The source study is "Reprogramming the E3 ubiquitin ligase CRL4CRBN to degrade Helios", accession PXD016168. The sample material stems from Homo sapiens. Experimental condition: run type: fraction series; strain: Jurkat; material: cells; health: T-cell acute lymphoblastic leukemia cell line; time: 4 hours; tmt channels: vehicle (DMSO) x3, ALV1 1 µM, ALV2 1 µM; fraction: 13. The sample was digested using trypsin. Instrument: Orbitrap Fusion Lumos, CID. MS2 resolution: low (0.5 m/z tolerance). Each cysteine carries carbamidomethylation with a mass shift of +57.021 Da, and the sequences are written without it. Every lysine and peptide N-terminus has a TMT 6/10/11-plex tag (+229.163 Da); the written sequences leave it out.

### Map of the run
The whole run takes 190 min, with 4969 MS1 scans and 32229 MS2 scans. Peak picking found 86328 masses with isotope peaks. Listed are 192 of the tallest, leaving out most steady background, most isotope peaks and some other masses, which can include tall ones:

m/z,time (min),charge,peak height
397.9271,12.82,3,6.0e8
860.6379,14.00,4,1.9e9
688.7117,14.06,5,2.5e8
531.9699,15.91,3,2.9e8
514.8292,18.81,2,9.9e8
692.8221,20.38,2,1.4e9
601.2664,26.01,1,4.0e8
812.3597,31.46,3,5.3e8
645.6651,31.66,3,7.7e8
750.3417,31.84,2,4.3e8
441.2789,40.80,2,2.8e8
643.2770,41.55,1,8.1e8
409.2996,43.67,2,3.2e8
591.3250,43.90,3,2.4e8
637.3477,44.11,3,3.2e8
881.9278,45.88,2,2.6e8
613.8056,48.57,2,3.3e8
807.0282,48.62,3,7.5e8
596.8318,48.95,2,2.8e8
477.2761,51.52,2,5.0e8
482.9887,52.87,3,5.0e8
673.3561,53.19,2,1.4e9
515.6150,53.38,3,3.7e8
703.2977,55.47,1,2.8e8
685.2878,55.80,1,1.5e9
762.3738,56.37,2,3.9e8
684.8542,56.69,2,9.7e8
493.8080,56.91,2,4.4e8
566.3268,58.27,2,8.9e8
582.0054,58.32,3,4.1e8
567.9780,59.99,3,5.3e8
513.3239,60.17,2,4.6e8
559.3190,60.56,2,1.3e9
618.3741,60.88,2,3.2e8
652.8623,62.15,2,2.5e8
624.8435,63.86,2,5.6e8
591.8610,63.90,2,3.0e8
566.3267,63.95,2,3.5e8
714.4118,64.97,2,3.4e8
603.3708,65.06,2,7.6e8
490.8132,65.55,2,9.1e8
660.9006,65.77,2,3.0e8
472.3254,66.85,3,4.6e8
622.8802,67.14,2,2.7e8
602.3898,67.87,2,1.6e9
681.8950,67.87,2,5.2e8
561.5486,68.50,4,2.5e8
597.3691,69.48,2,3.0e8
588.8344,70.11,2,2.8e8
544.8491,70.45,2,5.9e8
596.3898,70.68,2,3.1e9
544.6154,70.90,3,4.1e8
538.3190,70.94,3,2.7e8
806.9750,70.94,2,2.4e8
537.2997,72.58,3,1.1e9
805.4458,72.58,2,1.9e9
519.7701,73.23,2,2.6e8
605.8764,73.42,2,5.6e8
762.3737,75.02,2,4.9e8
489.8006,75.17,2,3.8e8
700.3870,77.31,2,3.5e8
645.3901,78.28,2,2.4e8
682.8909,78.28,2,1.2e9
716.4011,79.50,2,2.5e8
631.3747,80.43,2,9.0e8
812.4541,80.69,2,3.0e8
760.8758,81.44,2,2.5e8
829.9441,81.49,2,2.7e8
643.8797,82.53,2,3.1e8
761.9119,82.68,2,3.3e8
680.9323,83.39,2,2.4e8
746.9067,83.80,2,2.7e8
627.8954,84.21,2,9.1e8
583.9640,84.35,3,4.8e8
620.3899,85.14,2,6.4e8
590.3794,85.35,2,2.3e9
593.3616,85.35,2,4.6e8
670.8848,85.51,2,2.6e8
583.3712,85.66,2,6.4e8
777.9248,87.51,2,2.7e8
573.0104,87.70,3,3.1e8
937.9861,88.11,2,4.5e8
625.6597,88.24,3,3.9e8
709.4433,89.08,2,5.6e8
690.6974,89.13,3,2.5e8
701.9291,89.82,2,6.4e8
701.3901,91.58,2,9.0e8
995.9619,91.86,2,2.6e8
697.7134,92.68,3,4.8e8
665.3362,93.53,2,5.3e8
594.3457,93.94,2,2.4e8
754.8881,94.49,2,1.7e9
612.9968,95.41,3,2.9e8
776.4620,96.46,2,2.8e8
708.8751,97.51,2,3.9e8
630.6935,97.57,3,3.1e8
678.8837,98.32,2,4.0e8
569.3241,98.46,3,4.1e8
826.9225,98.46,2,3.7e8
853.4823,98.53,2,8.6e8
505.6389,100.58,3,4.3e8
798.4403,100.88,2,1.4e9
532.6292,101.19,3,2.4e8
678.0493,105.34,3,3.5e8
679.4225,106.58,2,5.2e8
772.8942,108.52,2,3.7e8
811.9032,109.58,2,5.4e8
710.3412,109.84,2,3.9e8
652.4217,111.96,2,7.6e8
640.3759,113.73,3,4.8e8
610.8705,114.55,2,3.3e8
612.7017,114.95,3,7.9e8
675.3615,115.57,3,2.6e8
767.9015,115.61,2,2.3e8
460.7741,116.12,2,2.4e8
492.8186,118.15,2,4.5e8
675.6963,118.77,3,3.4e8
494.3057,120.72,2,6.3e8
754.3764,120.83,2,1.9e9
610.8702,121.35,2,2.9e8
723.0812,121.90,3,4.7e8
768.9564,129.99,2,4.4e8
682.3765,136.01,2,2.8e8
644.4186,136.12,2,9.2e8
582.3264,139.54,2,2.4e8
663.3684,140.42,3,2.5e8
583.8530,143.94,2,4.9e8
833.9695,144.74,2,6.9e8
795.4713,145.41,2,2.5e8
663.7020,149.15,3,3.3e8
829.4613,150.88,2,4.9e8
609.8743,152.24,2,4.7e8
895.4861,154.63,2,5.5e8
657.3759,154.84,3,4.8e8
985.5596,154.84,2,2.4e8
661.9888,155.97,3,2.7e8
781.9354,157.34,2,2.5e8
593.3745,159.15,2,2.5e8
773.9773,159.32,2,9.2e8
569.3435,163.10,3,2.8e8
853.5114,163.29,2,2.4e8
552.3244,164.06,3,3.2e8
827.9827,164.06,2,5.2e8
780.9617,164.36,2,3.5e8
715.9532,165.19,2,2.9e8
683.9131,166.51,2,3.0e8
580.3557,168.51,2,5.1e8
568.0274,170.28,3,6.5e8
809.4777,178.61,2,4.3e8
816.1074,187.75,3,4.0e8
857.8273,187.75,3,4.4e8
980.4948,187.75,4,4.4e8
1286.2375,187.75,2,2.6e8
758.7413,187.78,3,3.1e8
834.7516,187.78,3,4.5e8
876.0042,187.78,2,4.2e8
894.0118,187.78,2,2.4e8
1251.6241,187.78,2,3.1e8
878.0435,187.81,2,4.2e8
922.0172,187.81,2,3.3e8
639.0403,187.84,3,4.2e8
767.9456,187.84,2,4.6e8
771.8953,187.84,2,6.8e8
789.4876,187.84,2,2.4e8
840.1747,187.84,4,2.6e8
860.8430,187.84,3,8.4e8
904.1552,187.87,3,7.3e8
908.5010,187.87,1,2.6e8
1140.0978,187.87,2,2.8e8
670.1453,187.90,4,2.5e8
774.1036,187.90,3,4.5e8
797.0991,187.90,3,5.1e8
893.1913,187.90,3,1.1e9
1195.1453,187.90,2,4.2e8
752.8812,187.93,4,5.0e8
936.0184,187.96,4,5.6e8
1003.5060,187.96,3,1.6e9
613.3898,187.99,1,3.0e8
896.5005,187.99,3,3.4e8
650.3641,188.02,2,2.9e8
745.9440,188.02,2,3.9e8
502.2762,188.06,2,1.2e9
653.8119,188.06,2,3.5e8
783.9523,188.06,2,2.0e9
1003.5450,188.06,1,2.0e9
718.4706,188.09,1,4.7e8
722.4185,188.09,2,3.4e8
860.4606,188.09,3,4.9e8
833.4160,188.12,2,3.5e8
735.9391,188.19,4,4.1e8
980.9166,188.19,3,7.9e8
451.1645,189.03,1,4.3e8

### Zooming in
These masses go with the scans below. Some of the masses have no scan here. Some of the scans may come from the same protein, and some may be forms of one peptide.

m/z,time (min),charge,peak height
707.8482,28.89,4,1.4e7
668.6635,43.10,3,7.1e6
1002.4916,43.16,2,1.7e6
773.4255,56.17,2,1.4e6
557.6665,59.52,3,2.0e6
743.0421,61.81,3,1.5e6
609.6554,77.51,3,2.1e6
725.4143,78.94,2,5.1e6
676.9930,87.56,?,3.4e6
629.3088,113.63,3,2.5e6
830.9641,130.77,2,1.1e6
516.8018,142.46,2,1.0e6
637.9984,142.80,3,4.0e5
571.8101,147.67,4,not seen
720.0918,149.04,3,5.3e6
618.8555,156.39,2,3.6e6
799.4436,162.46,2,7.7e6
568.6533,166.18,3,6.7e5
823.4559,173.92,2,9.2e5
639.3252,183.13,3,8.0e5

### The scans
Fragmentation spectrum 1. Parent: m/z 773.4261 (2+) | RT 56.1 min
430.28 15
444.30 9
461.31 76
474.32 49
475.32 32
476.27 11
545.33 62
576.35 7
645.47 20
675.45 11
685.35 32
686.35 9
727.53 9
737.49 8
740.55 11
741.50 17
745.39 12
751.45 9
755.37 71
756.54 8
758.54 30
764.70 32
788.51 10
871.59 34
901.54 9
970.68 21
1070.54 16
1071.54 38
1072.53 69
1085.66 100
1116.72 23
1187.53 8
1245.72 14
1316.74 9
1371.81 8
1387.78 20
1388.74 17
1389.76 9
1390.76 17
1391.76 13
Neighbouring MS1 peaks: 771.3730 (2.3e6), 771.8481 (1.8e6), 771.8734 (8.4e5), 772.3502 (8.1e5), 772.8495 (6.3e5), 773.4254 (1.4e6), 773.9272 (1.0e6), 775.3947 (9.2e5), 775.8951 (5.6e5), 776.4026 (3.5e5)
Fragment ions: 461.31 y4; 576.35 y5 +D; 675.45 y6 +V; 788.51 y7 +I; 901.54 y8 +L; 1116.72 y10 +SQ; 1245.72 y11 +E; 430.28 b2 +AE; 645.47 b4 +SQ; 758.54 b5 +L; 871.59 b6 +I; 970.68 b7 +V; 1085.66 b8 +D; 1371.81 b11 +NAT; 444.30 y4-NH3; 740.55 b5-H2O; 741.50 b5-NH3; 764.70 p-H2O++
Best candidate: AESQLIVDNATR, 99%
From: DNA helicase B (HELB, Q8NG08)

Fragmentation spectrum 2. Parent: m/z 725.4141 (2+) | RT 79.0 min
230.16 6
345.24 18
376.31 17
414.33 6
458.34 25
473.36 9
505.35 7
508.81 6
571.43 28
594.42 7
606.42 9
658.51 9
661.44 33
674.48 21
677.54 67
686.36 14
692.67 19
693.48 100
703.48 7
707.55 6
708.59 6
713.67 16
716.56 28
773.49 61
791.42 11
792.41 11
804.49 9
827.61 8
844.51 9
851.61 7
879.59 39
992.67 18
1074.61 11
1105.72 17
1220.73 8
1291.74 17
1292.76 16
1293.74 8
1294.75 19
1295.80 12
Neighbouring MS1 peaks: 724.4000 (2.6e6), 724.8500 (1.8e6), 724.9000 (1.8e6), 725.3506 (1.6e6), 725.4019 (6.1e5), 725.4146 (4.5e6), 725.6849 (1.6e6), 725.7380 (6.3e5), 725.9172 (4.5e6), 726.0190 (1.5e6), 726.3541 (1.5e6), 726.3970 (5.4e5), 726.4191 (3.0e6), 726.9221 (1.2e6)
Fragment ions: 376.31 y1 +K; 505.35 y2 +E; 606.42 y3 +T; 677.54 y4 +A; 792.41 y5 +D; 879.59 y6 +S; 992.67 y7 +I; 1105.72 y8 +L; 345.24 b1 +D; 458.34 b2 +L; 571.43 b3 +I; 658.51 b4 +S; 773.49 b5 +D; 844.51 b6 +A; 1074.61 b8 +TE; 716.56 p-H2O++
Best candidate: DLISDATEK, 99%
From: Centrosome-associated protein 350 (CEP350, Q5VT06)

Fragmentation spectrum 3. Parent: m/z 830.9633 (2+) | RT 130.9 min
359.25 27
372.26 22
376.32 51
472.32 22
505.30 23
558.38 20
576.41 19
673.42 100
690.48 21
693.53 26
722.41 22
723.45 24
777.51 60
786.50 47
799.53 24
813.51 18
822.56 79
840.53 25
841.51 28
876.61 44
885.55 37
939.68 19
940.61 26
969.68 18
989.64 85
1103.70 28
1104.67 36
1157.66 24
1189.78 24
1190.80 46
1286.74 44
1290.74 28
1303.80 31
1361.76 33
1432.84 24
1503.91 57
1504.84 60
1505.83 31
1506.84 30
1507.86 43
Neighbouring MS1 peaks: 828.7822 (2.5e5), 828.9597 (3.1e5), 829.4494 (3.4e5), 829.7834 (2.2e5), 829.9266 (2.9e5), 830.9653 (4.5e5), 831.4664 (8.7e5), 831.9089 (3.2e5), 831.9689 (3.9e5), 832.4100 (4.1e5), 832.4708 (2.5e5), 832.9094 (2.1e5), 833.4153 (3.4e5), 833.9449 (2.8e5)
Fragment ions: 376.32 y1 +K; 505.30 y2 +E; 693.53 y4 +TS; 840.53 y5 +F; 939.68 y6 +V; 1189.78 y8 +SY; 359.25 b1 +E; 472.32 b2 +I; 722.41 b4 +SY; 940.61 a6
Best candidate: EISYVFTSEK, 99%
From: E3 ubiquitin-protein ligase SHPRH (SHPRH, Q149N8)

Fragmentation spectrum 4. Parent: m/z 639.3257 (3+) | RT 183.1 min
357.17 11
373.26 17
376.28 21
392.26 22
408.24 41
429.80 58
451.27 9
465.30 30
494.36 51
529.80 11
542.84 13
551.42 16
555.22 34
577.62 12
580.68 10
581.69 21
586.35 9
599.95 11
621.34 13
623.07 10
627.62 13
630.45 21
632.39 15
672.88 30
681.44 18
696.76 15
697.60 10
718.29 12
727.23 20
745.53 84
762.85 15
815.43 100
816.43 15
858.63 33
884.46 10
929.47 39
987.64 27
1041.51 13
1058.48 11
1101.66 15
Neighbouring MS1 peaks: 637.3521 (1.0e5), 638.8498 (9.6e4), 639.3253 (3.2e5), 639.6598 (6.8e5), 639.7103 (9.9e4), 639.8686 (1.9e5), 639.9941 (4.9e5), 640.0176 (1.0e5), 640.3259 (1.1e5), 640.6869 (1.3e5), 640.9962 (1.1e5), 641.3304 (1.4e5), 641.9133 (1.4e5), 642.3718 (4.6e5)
Fragment ions: 392.26 y3 +GCR; 555.22 y4 +Y; 718.29 y5 +Y; 815.43 y6 +P; 408.24 y6++; 929.47 y7 +N; 465.30 y7++; 1058.48 y8 +E; 529.80 y8++; 586.35 y9++ +L; 632.39 b4; 745.53 b5 +L; 858.63 b6 +L; 429.80 b6++; 987.64 b7 +E; 494.36 b7++; 1101.66 b8 +N; 551.42 b8++; 599.95 b9++ +P; 681.44 b10++ +Y; 762.85 b11++ +Y; 1041.51 y8-NH3; 816.43 y6 isotope
Best candidate: MASLLLENPYYGCR, 99%
From: Protein ABHD18 (ABHD18, Q0P651)

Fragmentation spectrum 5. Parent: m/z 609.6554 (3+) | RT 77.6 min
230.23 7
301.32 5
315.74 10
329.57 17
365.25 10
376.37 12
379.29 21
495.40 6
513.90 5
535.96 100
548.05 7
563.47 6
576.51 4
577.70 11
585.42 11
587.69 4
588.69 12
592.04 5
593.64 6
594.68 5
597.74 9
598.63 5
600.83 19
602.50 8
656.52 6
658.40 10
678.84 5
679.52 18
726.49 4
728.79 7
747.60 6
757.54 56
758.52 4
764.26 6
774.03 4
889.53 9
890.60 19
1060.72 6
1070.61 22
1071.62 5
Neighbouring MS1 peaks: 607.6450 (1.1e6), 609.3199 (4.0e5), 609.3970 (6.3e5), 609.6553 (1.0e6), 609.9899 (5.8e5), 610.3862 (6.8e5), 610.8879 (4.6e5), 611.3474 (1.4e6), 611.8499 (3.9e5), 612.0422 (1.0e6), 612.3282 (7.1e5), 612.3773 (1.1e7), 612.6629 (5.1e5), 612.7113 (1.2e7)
Fragment ions: 602.50 y4; 1070.61 y9; 535.96 y9++; 764.26 y13++; 301.32 b1 +A; 495.40 b3 +HG; 658.40 b4 +Y; 757.54 b5 +V; 379.29 b5++; 513.90 b8++ +PGD; 577.70 b9++ +Q; 656.52 y5-NH3; 576.51 y10-H2O++; 585.42 y10++ or y4-NH3; 758.52 b5 isotope; 1071.62 y9 isotope
Best candidate: AHGYVPGDQAWQLR, 99%
From: Zinc finger protein 142 (ZNF142, P52746)

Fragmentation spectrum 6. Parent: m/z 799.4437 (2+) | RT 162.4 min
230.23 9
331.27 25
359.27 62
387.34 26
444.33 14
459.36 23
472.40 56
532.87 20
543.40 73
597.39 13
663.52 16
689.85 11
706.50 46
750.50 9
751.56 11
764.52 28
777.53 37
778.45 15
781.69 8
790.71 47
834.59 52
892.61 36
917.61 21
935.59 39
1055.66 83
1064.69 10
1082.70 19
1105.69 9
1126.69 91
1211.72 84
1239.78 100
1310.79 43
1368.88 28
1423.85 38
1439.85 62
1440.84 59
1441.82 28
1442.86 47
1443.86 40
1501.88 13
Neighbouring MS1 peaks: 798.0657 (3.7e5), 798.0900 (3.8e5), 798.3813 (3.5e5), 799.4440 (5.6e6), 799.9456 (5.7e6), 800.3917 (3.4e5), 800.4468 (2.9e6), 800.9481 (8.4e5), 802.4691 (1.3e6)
Fragment ions: 387.34 y3 +VLR; 663.52 y5 +FE; 764.52 y6 +T; 892.61 y7 +Q; 1055.66 y8 +Y; 1126.69 y9 +A; 1239.78 y10 +L; 359.27 b1 +E; 472.40 b2 +L; 543.40 b3 +A; 706.50 b4 +Y; 834.59 b5 +Q; 935.59 b6 +T; 1082.70 b7 +F; 1211.72 b8 +E; 1310.79 b9 +V; 1423.85 b10 +L; 917.61 b6-H2O; 1064.69 b7-H2O; 331.27 a1; 444.33 a2; 790.71 p-H2O++
Best candidate: ELAYQTFEVLR, 99%
From: Probable ATP-dependent RNA helicase DDX10 (DDX10, Q13206)

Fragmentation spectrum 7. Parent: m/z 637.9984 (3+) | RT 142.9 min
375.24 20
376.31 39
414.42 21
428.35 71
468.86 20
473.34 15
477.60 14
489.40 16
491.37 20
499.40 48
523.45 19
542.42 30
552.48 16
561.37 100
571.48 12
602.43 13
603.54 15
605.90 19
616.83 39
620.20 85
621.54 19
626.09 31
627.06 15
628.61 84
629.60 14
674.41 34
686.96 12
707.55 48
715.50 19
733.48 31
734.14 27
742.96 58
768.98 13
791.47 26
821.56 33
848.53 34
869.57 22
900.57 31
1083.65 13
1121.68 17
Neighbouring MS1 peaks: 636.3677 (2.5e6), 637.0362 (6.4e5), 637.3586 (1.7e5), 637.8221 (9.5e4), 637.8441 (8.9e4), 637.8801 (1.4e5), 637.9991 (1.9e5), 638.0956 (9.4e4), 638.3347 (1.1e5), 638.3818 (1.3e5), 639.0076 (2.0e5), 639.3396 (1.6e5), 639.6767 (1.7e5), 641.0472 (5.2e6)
Fragment ions: 428.35 y4; 499.40 y5 +A; 628.61 y6 +E; 791.47 y7 +Y; 848.53 y8 +G; 620.20 y11++ +FDQ; 414.42 b2 +AL; 674.41 b4 +PY; 821.56 b5 +F; 468.86 b6++ +D; 1121.68 b8 +QG; 561.37 b8++; 707.55 b10++ +YE; 742.96 b11++ +A; 869.57 b14++ +PGV; 552.48 b8-H2O++; 734.14 b11-H2O++; 629.60 y6 isotope
Best candidate: ALPYFDQGYEAPGVR, 99%
From: Pre-mRNA-splicing factor SPF27 (BCAS2, O75934)

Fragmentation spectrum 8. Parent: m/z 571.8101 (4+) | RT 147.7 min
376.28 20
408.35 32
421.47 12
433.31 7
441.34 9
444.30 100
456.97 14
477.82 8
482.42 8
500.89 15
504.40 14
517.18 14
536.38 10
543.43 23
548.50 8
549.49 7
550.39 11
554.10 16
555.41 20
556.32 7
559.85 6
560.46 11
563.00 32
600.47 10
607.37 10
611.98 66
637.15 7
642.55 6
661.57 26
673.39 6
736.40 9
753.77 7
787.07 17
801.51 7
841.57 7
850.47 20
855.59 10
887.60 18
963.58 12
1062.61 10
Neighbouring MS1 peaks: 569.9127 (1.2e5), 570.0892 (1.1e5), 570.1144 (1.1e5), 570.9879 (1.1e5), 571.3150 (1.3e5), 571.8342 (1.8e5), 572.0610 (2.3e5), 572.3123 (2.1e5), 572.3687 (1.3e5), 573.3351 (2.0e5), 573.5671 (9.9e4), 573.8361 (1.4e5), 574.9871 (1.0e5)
Fragment ions: 376.28 y1 +K; 504.40 y2 +Q; 841.57 y5 +EHA; 421.47 y5++; 477.82 y6++ +I; 543.43 y7++ +M; 611.98 y8++ +H; 408.35 y8+++; 661.57 y9++ +V; 441.34 y9+++; 517.18 y11+++ +NL; 607.37 b3 +VYN[Deamidated]; 736.40 b4 +E; 850.47 b5 +N; 963.58 b6 +L; 482.42 b6++; 1062.61 b7 +V; 600.47 b8++ +H; 787.07 b11++ +MIE; 855.59 b12++ +H; 637.15 b14+++ +AQ
Best candidate: VYN[Deamidated]ENLVHMIEHAQK, 95%
From: Pre-mRNA-splicing factor SPF27 (BCAS2, O75934)

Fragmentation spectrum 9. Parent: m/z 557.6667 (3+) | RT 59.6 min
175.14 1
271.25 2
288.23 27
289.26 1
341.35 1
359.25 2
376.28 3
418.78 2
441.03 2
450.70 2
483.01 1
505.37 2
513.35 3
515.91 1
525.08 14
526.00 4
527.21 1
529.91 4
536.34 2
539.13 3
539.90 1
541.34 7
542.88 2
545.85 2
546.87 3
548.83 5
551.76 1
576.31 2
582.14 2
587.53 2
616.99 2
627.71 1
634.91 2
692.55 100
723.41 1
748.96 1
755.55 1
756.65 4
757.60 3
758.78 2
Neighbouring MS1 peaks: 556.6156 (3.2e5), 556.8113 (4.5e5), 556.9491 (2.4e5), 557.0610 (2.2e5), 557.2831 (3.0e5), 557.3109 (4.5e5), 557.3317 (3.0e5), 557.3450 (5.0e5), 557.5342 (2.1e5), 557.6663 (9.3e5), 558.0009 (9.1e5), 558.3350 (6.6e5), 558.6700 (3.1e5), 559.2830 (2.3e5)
Fragment ions: 288.23 y2 +LR; 529.91 b6++; 692.55 b9++ +PLD
Best candidate: KPSESAPLDLR, 99%
From: Zinc finger CCCH domain-containing protein 6 (ZC3H6, P61129)

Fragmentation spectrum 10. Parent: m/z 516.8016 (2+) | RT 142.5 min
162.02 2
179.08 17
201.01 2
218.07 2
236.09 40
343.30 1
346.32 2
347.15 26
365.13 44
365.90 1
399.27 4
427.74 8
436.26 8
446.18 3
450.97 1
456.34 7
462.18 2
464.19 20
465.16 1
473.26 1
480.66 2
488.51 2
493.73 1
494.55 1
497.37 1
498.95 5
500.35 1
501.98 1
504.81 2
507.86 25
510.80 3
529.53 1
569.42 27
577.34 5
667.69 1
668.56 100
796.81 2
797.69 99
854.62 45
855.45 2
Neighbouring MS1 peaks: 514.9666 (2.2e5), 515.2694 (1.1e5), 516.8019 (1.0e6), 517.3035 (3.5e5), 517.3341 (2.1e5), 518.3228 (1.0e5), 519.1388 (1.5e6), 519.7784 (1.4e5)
Fragment ions: 179.08 y1 +C; 236.09 y2 +G; 365.13 y3 +E; 464.19 y4 +V; 577.34 y5 +I; 456.34 b2 +LI; 569.42 b3 +I; 668.56 b4 +V; 797.69 b5 +E; 854.62 b6 +G; 347.15 y3-H2O; 446.18 y4-H2O; 507.86 p-H2O++; 465.16 y4 isotope; 855.45 b6 isotope
Best candidate: LIIVEGC, 99%
From: Sodium/potassium-transporting ATPase subunit alpha-1 (ATP1A1, P05023) (or a close relative)

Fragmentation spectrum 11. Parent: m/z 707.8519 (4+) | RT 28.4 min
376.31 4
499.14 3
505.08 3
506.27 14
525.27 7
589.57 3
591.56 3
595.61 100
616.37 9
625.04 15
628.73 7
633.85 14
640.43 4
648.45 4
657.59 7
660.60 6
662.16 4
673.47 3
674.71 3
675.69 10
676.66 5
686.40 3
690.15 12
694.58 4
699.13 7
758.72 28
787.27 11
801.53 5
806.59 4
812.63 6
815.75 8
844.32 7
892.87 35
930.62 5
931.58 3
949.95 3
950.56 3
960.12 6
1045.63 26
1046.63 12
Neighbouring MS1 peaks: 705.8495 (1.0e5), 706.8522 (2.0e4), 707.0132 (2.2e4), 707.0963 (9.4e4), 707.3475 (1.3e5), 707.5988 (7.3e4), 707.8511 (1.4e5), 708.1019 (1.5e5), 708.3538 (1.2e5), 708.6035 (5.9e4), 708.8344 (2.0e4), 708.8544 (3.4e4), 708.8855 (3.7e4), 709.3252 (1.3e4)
Fragment ions: 376.31 y1 +K; 625.04 y9++; 660.60 y10++ +A; 758.72 y12++ +PV; 506.27 y12+++; 787.27 y13++ +G; 815.75 y14++ +G; 892.87 y16++ +PG; 595.61 y16+++; 949.95 y17++ +D; 633.85 y17+++; 616.37 b4; 673.47 b5 +G; 801.53 b6 +Q; 1045.63 b8 +ED; 657.59 b12++; 1046.63 b8 isotope
Best candidate: EGTVGQEDPGGGPVAPAEDHHEGK, 99%
From: Leucine-rich repeat-containing protein 75A (LRRC75A, Q8NAA5)

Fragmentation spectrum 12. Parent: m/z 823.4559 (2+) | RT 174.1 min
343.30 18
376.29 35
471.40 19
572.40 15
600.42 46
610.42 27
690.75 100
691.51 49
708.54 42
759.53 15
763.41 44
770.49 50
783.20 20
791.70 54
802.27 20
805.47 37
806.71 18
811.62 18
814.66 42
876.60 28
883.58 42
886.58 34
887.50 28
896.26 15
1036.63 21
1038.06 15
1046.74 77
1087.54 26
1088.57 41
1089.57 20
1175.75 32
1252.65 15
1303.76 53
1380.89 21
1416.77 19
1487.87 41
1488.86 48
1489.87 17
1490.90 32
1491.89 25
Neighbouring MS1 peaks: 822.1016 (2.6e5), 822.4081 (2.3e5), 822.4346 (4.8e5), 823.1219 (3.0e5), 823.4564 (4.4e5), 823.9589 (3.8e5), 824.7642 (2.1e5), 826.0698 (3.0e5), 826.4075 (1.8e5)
Fragment ions: 376.29 y1 +K; 610.42 y3 +SF; 770.49 y4 +C; 883.58 y5 +L; 1046.74 y6 +Y; 1175.75 y7 +E; 1303.76 y8 +Q; 343.30 b1 +L; 471.40 b2 +Q; 600.42 b3 +E; 763.41 b4 +Y; 876.60 b5 +L; 1036.63 b6 +C; 1252.65 b8-H2O; 572.40 a3; 814.66 p-H2O++
Best candidate: LQEYLCSFK, 99%
From: La-related protein 1B (LARP1B, Q659C4)

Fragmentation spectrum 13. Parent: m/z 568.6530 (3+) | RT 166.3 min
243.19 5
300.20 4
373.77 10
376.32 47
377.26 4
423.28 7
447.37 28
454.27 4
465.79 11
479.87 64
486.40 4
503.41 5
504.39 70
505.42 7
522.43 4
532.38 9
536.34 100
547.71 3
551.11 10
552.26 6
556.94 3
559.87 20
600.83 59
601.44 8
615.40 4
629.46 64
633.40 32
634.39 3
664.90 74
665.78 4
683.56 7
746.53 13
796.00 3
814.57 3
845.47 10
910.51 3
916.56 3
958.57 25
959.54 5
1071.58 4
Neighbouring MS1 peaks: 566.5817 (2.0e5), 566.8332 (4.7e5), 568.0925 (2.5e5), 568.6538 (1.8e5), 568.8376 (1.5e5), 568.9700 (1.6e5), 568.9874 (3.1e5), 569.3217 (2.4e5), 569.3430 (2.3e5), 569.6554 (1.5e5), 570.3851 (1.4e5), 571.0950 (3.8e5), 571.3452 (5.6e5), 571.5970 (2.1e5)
Fragment ions: 376.32 y1 +K; 447.37 y2 +A; 504.39 y3 +G; 633.40 y4 +E; 746.53 y5 +I; 373.77 y5++; 465.79 y7++ +AI; 845.47 b5; 423.28 b5++; 958.57 b6 +I; 479.87 b6++; 1071.58 b7 +I; 536.34 b7++; 600.83 b8++ +E; 629.46 b9++ +G; 486.40 y3-H2O; 615.40 y4-H2O; 505.42 y3 isotope; 634.39 y4 isotope; 959.54 b6 isotope
Best candidate: FSYM[Oxidation]AIIEGAK, 99%
From: Tyrosine-protein phosphatase non-receptor type 2 (PTPN2, P17706)

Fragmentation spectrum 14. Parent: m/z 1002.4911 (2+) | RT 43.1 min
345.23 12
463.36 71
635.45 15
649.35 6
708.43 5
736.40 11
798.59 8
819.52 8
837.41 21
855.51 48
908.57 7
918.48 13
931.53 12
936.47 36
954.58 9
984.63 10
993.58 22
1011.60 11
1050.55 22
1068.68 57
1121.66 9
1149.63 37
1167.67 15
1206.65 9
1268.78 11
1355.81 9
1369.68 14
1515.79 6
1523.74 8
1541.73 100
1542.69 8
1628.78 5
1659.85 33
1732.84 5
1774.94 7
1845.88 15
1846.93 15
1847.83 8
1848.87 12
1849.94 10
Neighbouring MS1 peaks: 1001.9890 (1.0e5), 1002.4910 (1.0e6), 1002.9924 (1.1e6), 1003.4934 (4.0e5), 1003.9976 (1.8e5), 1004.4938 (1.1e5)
Fragment ions: 463.36 y2 +SK; 635.45 y4 +GD; 798.59 y5 +Y; 855.51 y6 +G; 954.58 y7 +V; 1011.60 y8 +G; 1068.68 y9 +G; 1167.67 y10 +V; 1268.78 y11 +T; 1355.81 y12 +S; 1515.79 y13 +C; 1659.85 y15 +GS; 345.23 b1 +D; 649.35 b4 +GSC; 736.40 b5 +S; 837.41 b6 +T; 936.47 b7 +V; 1050.55 b9 +GG; 1149.63 b10 +V; 1206.65 b11 +G; 1369.68 b12 +Y; 1541.73 b14 +GD; 1628.78 b15 +S; 819.52 b6-H2O; 918.48 b7-H2O; 1523.74 b14-H2O; 708.43 a5; 908.57 a7; 1121.66 a10; 1542.69 b14 isotope
Best candidate: DGSCSTVGGVGYGDSK, 99%
From: Zinc finger protein 277 (ZNF277, Q9NRM2)

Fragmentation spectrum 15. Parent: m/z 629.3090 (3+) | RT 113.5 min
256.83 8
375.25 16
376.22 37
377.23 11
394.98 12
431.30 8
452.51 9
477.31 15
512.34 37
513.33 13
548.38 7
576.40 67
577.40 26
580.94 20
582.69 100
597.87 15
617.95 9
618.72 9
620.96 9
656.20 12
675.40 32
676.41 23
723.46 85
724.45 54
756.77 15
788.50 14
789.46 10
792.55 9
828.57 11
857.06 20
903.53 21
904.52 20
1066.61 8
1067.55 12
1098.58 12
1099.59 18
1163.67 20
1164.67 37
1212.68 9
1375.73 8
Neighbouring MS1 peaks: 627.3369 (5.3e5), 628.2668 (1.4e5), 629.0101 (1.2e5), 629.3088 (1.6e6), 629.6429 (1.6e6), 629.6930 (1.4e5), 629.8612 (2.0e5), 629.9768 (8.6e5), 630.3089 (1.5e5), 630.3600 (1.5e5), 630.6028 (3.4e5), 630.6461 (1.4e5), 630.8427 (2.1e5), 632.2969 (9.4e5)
Fragment ions: 375.25 y3 +AER; 512.34 y4 +H; 256.83 y4++; 675.40 y5 +Y; 788.50 y6 +L; 394.98 y6++; 903.53 y7 +D; 452.51 y7++; 1066.61 y8 +Y; 1163.67 y9 +P; 582.69 y9++; 656.20 y10++ +F; 477.31 b2 +SC; 576.40 b3 +V; 723.46 b4 +F; 1098.58 b7 +PYD; 756.77 b10++ +LYH; 548.38 a3; 513.33 y4 isotope; 577.40 b3 isotope
Best candidate: SCVFPYDLYHAER, 99%
From: DNA helicase B (HELB, Q8NG08)

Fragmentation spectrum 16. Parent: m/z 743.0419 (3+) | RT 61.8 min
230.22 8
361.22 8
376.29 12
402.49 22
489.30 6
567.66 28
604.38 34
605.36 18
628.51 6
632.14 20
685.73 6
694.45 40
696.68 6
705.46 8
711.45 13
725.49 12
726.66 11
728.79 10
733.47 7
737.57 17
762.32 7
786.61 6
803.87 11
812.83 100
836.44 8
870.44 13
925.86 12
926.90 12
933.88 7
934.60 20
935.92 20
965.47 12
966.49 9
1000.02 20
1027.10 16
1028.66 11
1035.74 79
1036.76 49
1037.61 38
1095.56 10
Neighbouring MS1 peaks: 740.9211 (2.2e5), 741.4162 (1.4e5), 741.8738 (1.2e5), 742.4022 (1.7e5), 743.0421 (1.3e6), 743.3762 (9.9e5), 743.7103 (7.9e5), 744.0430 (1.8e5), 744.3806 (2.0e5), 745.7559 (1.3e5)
Fragment ions: 376.29 y1 +K; 402.49 y5++; 567.66 y8++ +NSE; 632.14 y9++ +E; 696.68 y10++ +E; 762.32 y11++ +M; 812.83 y12++ +T; 933.88 y14++ +QD; 361.22 b1 +M; 489.30 b2 +Q; 604.38 b3 +D; 705.46 b4 +T; 836.44 b5 +M; 965.47 b6 +E; 926.90 b14++; 628.51 y3-NH3; 786.61 y5-NH3; 605.36 b3 isotope; 966.49 b6 isotope
Best candidate: MQDTMEENSESALRK, 99%
From: Tyrosine-protein phosphatase non-receptor type 2 (PTPN2, P17706)

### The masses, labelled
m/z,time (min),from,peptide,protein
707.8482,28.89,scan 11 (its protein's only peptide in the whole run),EGTVGQEDPGGGPVAPAEDHHEGK,LRRC75A (rests on one peptide)
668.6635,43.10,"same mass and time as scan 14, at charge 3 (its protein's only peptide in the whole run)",DGSCSTVGGVGYGDSK,ZNF277 (rests on one peptide)
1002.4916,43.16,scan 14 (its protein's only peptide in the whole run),DGSCSTVGGVGYGDSK,ZNF277 (rests on one peptide)
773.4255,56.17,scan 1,AESQLIVDNATR,HELB
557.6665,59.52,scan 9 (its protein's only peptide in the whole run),KPSESAPLDLR,ZC3H6 (rests on one peptide)
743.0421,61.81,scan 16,MQDTMEENSESALRK,PTPN2
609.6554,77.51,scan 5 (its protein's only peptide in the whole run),AHGYVPGDQAWQLR,ZNF142 (rests on one peptide)
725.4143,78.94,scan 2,DLISDATEK,CEP350
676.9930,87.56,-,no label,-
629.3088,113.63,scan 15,SCVFPYDLYHAER,HELB
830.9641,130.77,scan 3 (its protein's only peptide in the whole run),EISYVFTSEK,SHPRH (rests on one peptide)
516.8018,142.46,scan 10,LIIVEGC,ATP1A1 (or a close relative)
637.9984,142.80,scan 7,ALPYFDQGYEAPGVR,BCAS2
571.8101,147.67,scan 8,VYN[Deamidated]ENLVHMIEHAQK,BCAS2
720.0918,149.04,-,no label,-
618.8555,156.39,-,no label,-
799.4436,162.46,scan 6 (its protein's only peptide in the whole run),ELAYQTFEVLR,DDX10 (rests on one peptide)
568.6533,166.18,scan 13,FSYM[Oxidation]AIIEGAK,PTPN2
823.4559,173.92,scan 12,LQEYLCSFK,LARP1B
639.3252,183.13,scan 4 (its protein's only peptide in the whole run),MASLLLENPYYGCR,ABHD18 (rests on one peptide)

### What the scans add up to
- Scans 1 and 15: 2 peptides of DNA helicase B (HELB, Q8NG08). These scans cover residues 349-361 and 656-667 of its 1087 residues.
- Scans 7 and 8: 2 peptides of Pre-mRNA-splicing factor SPF27 (BCAS2, O75934). These scans cover residues 15-29 and 137-151 of its 225 residues.
- Scans 13 and 16: 2 peptides of Tyrosine-protein phosphatase non-receptor type 2 (PTPN2, P17706). These scans cover residues 267-277 and 337-351 of its 415 residues.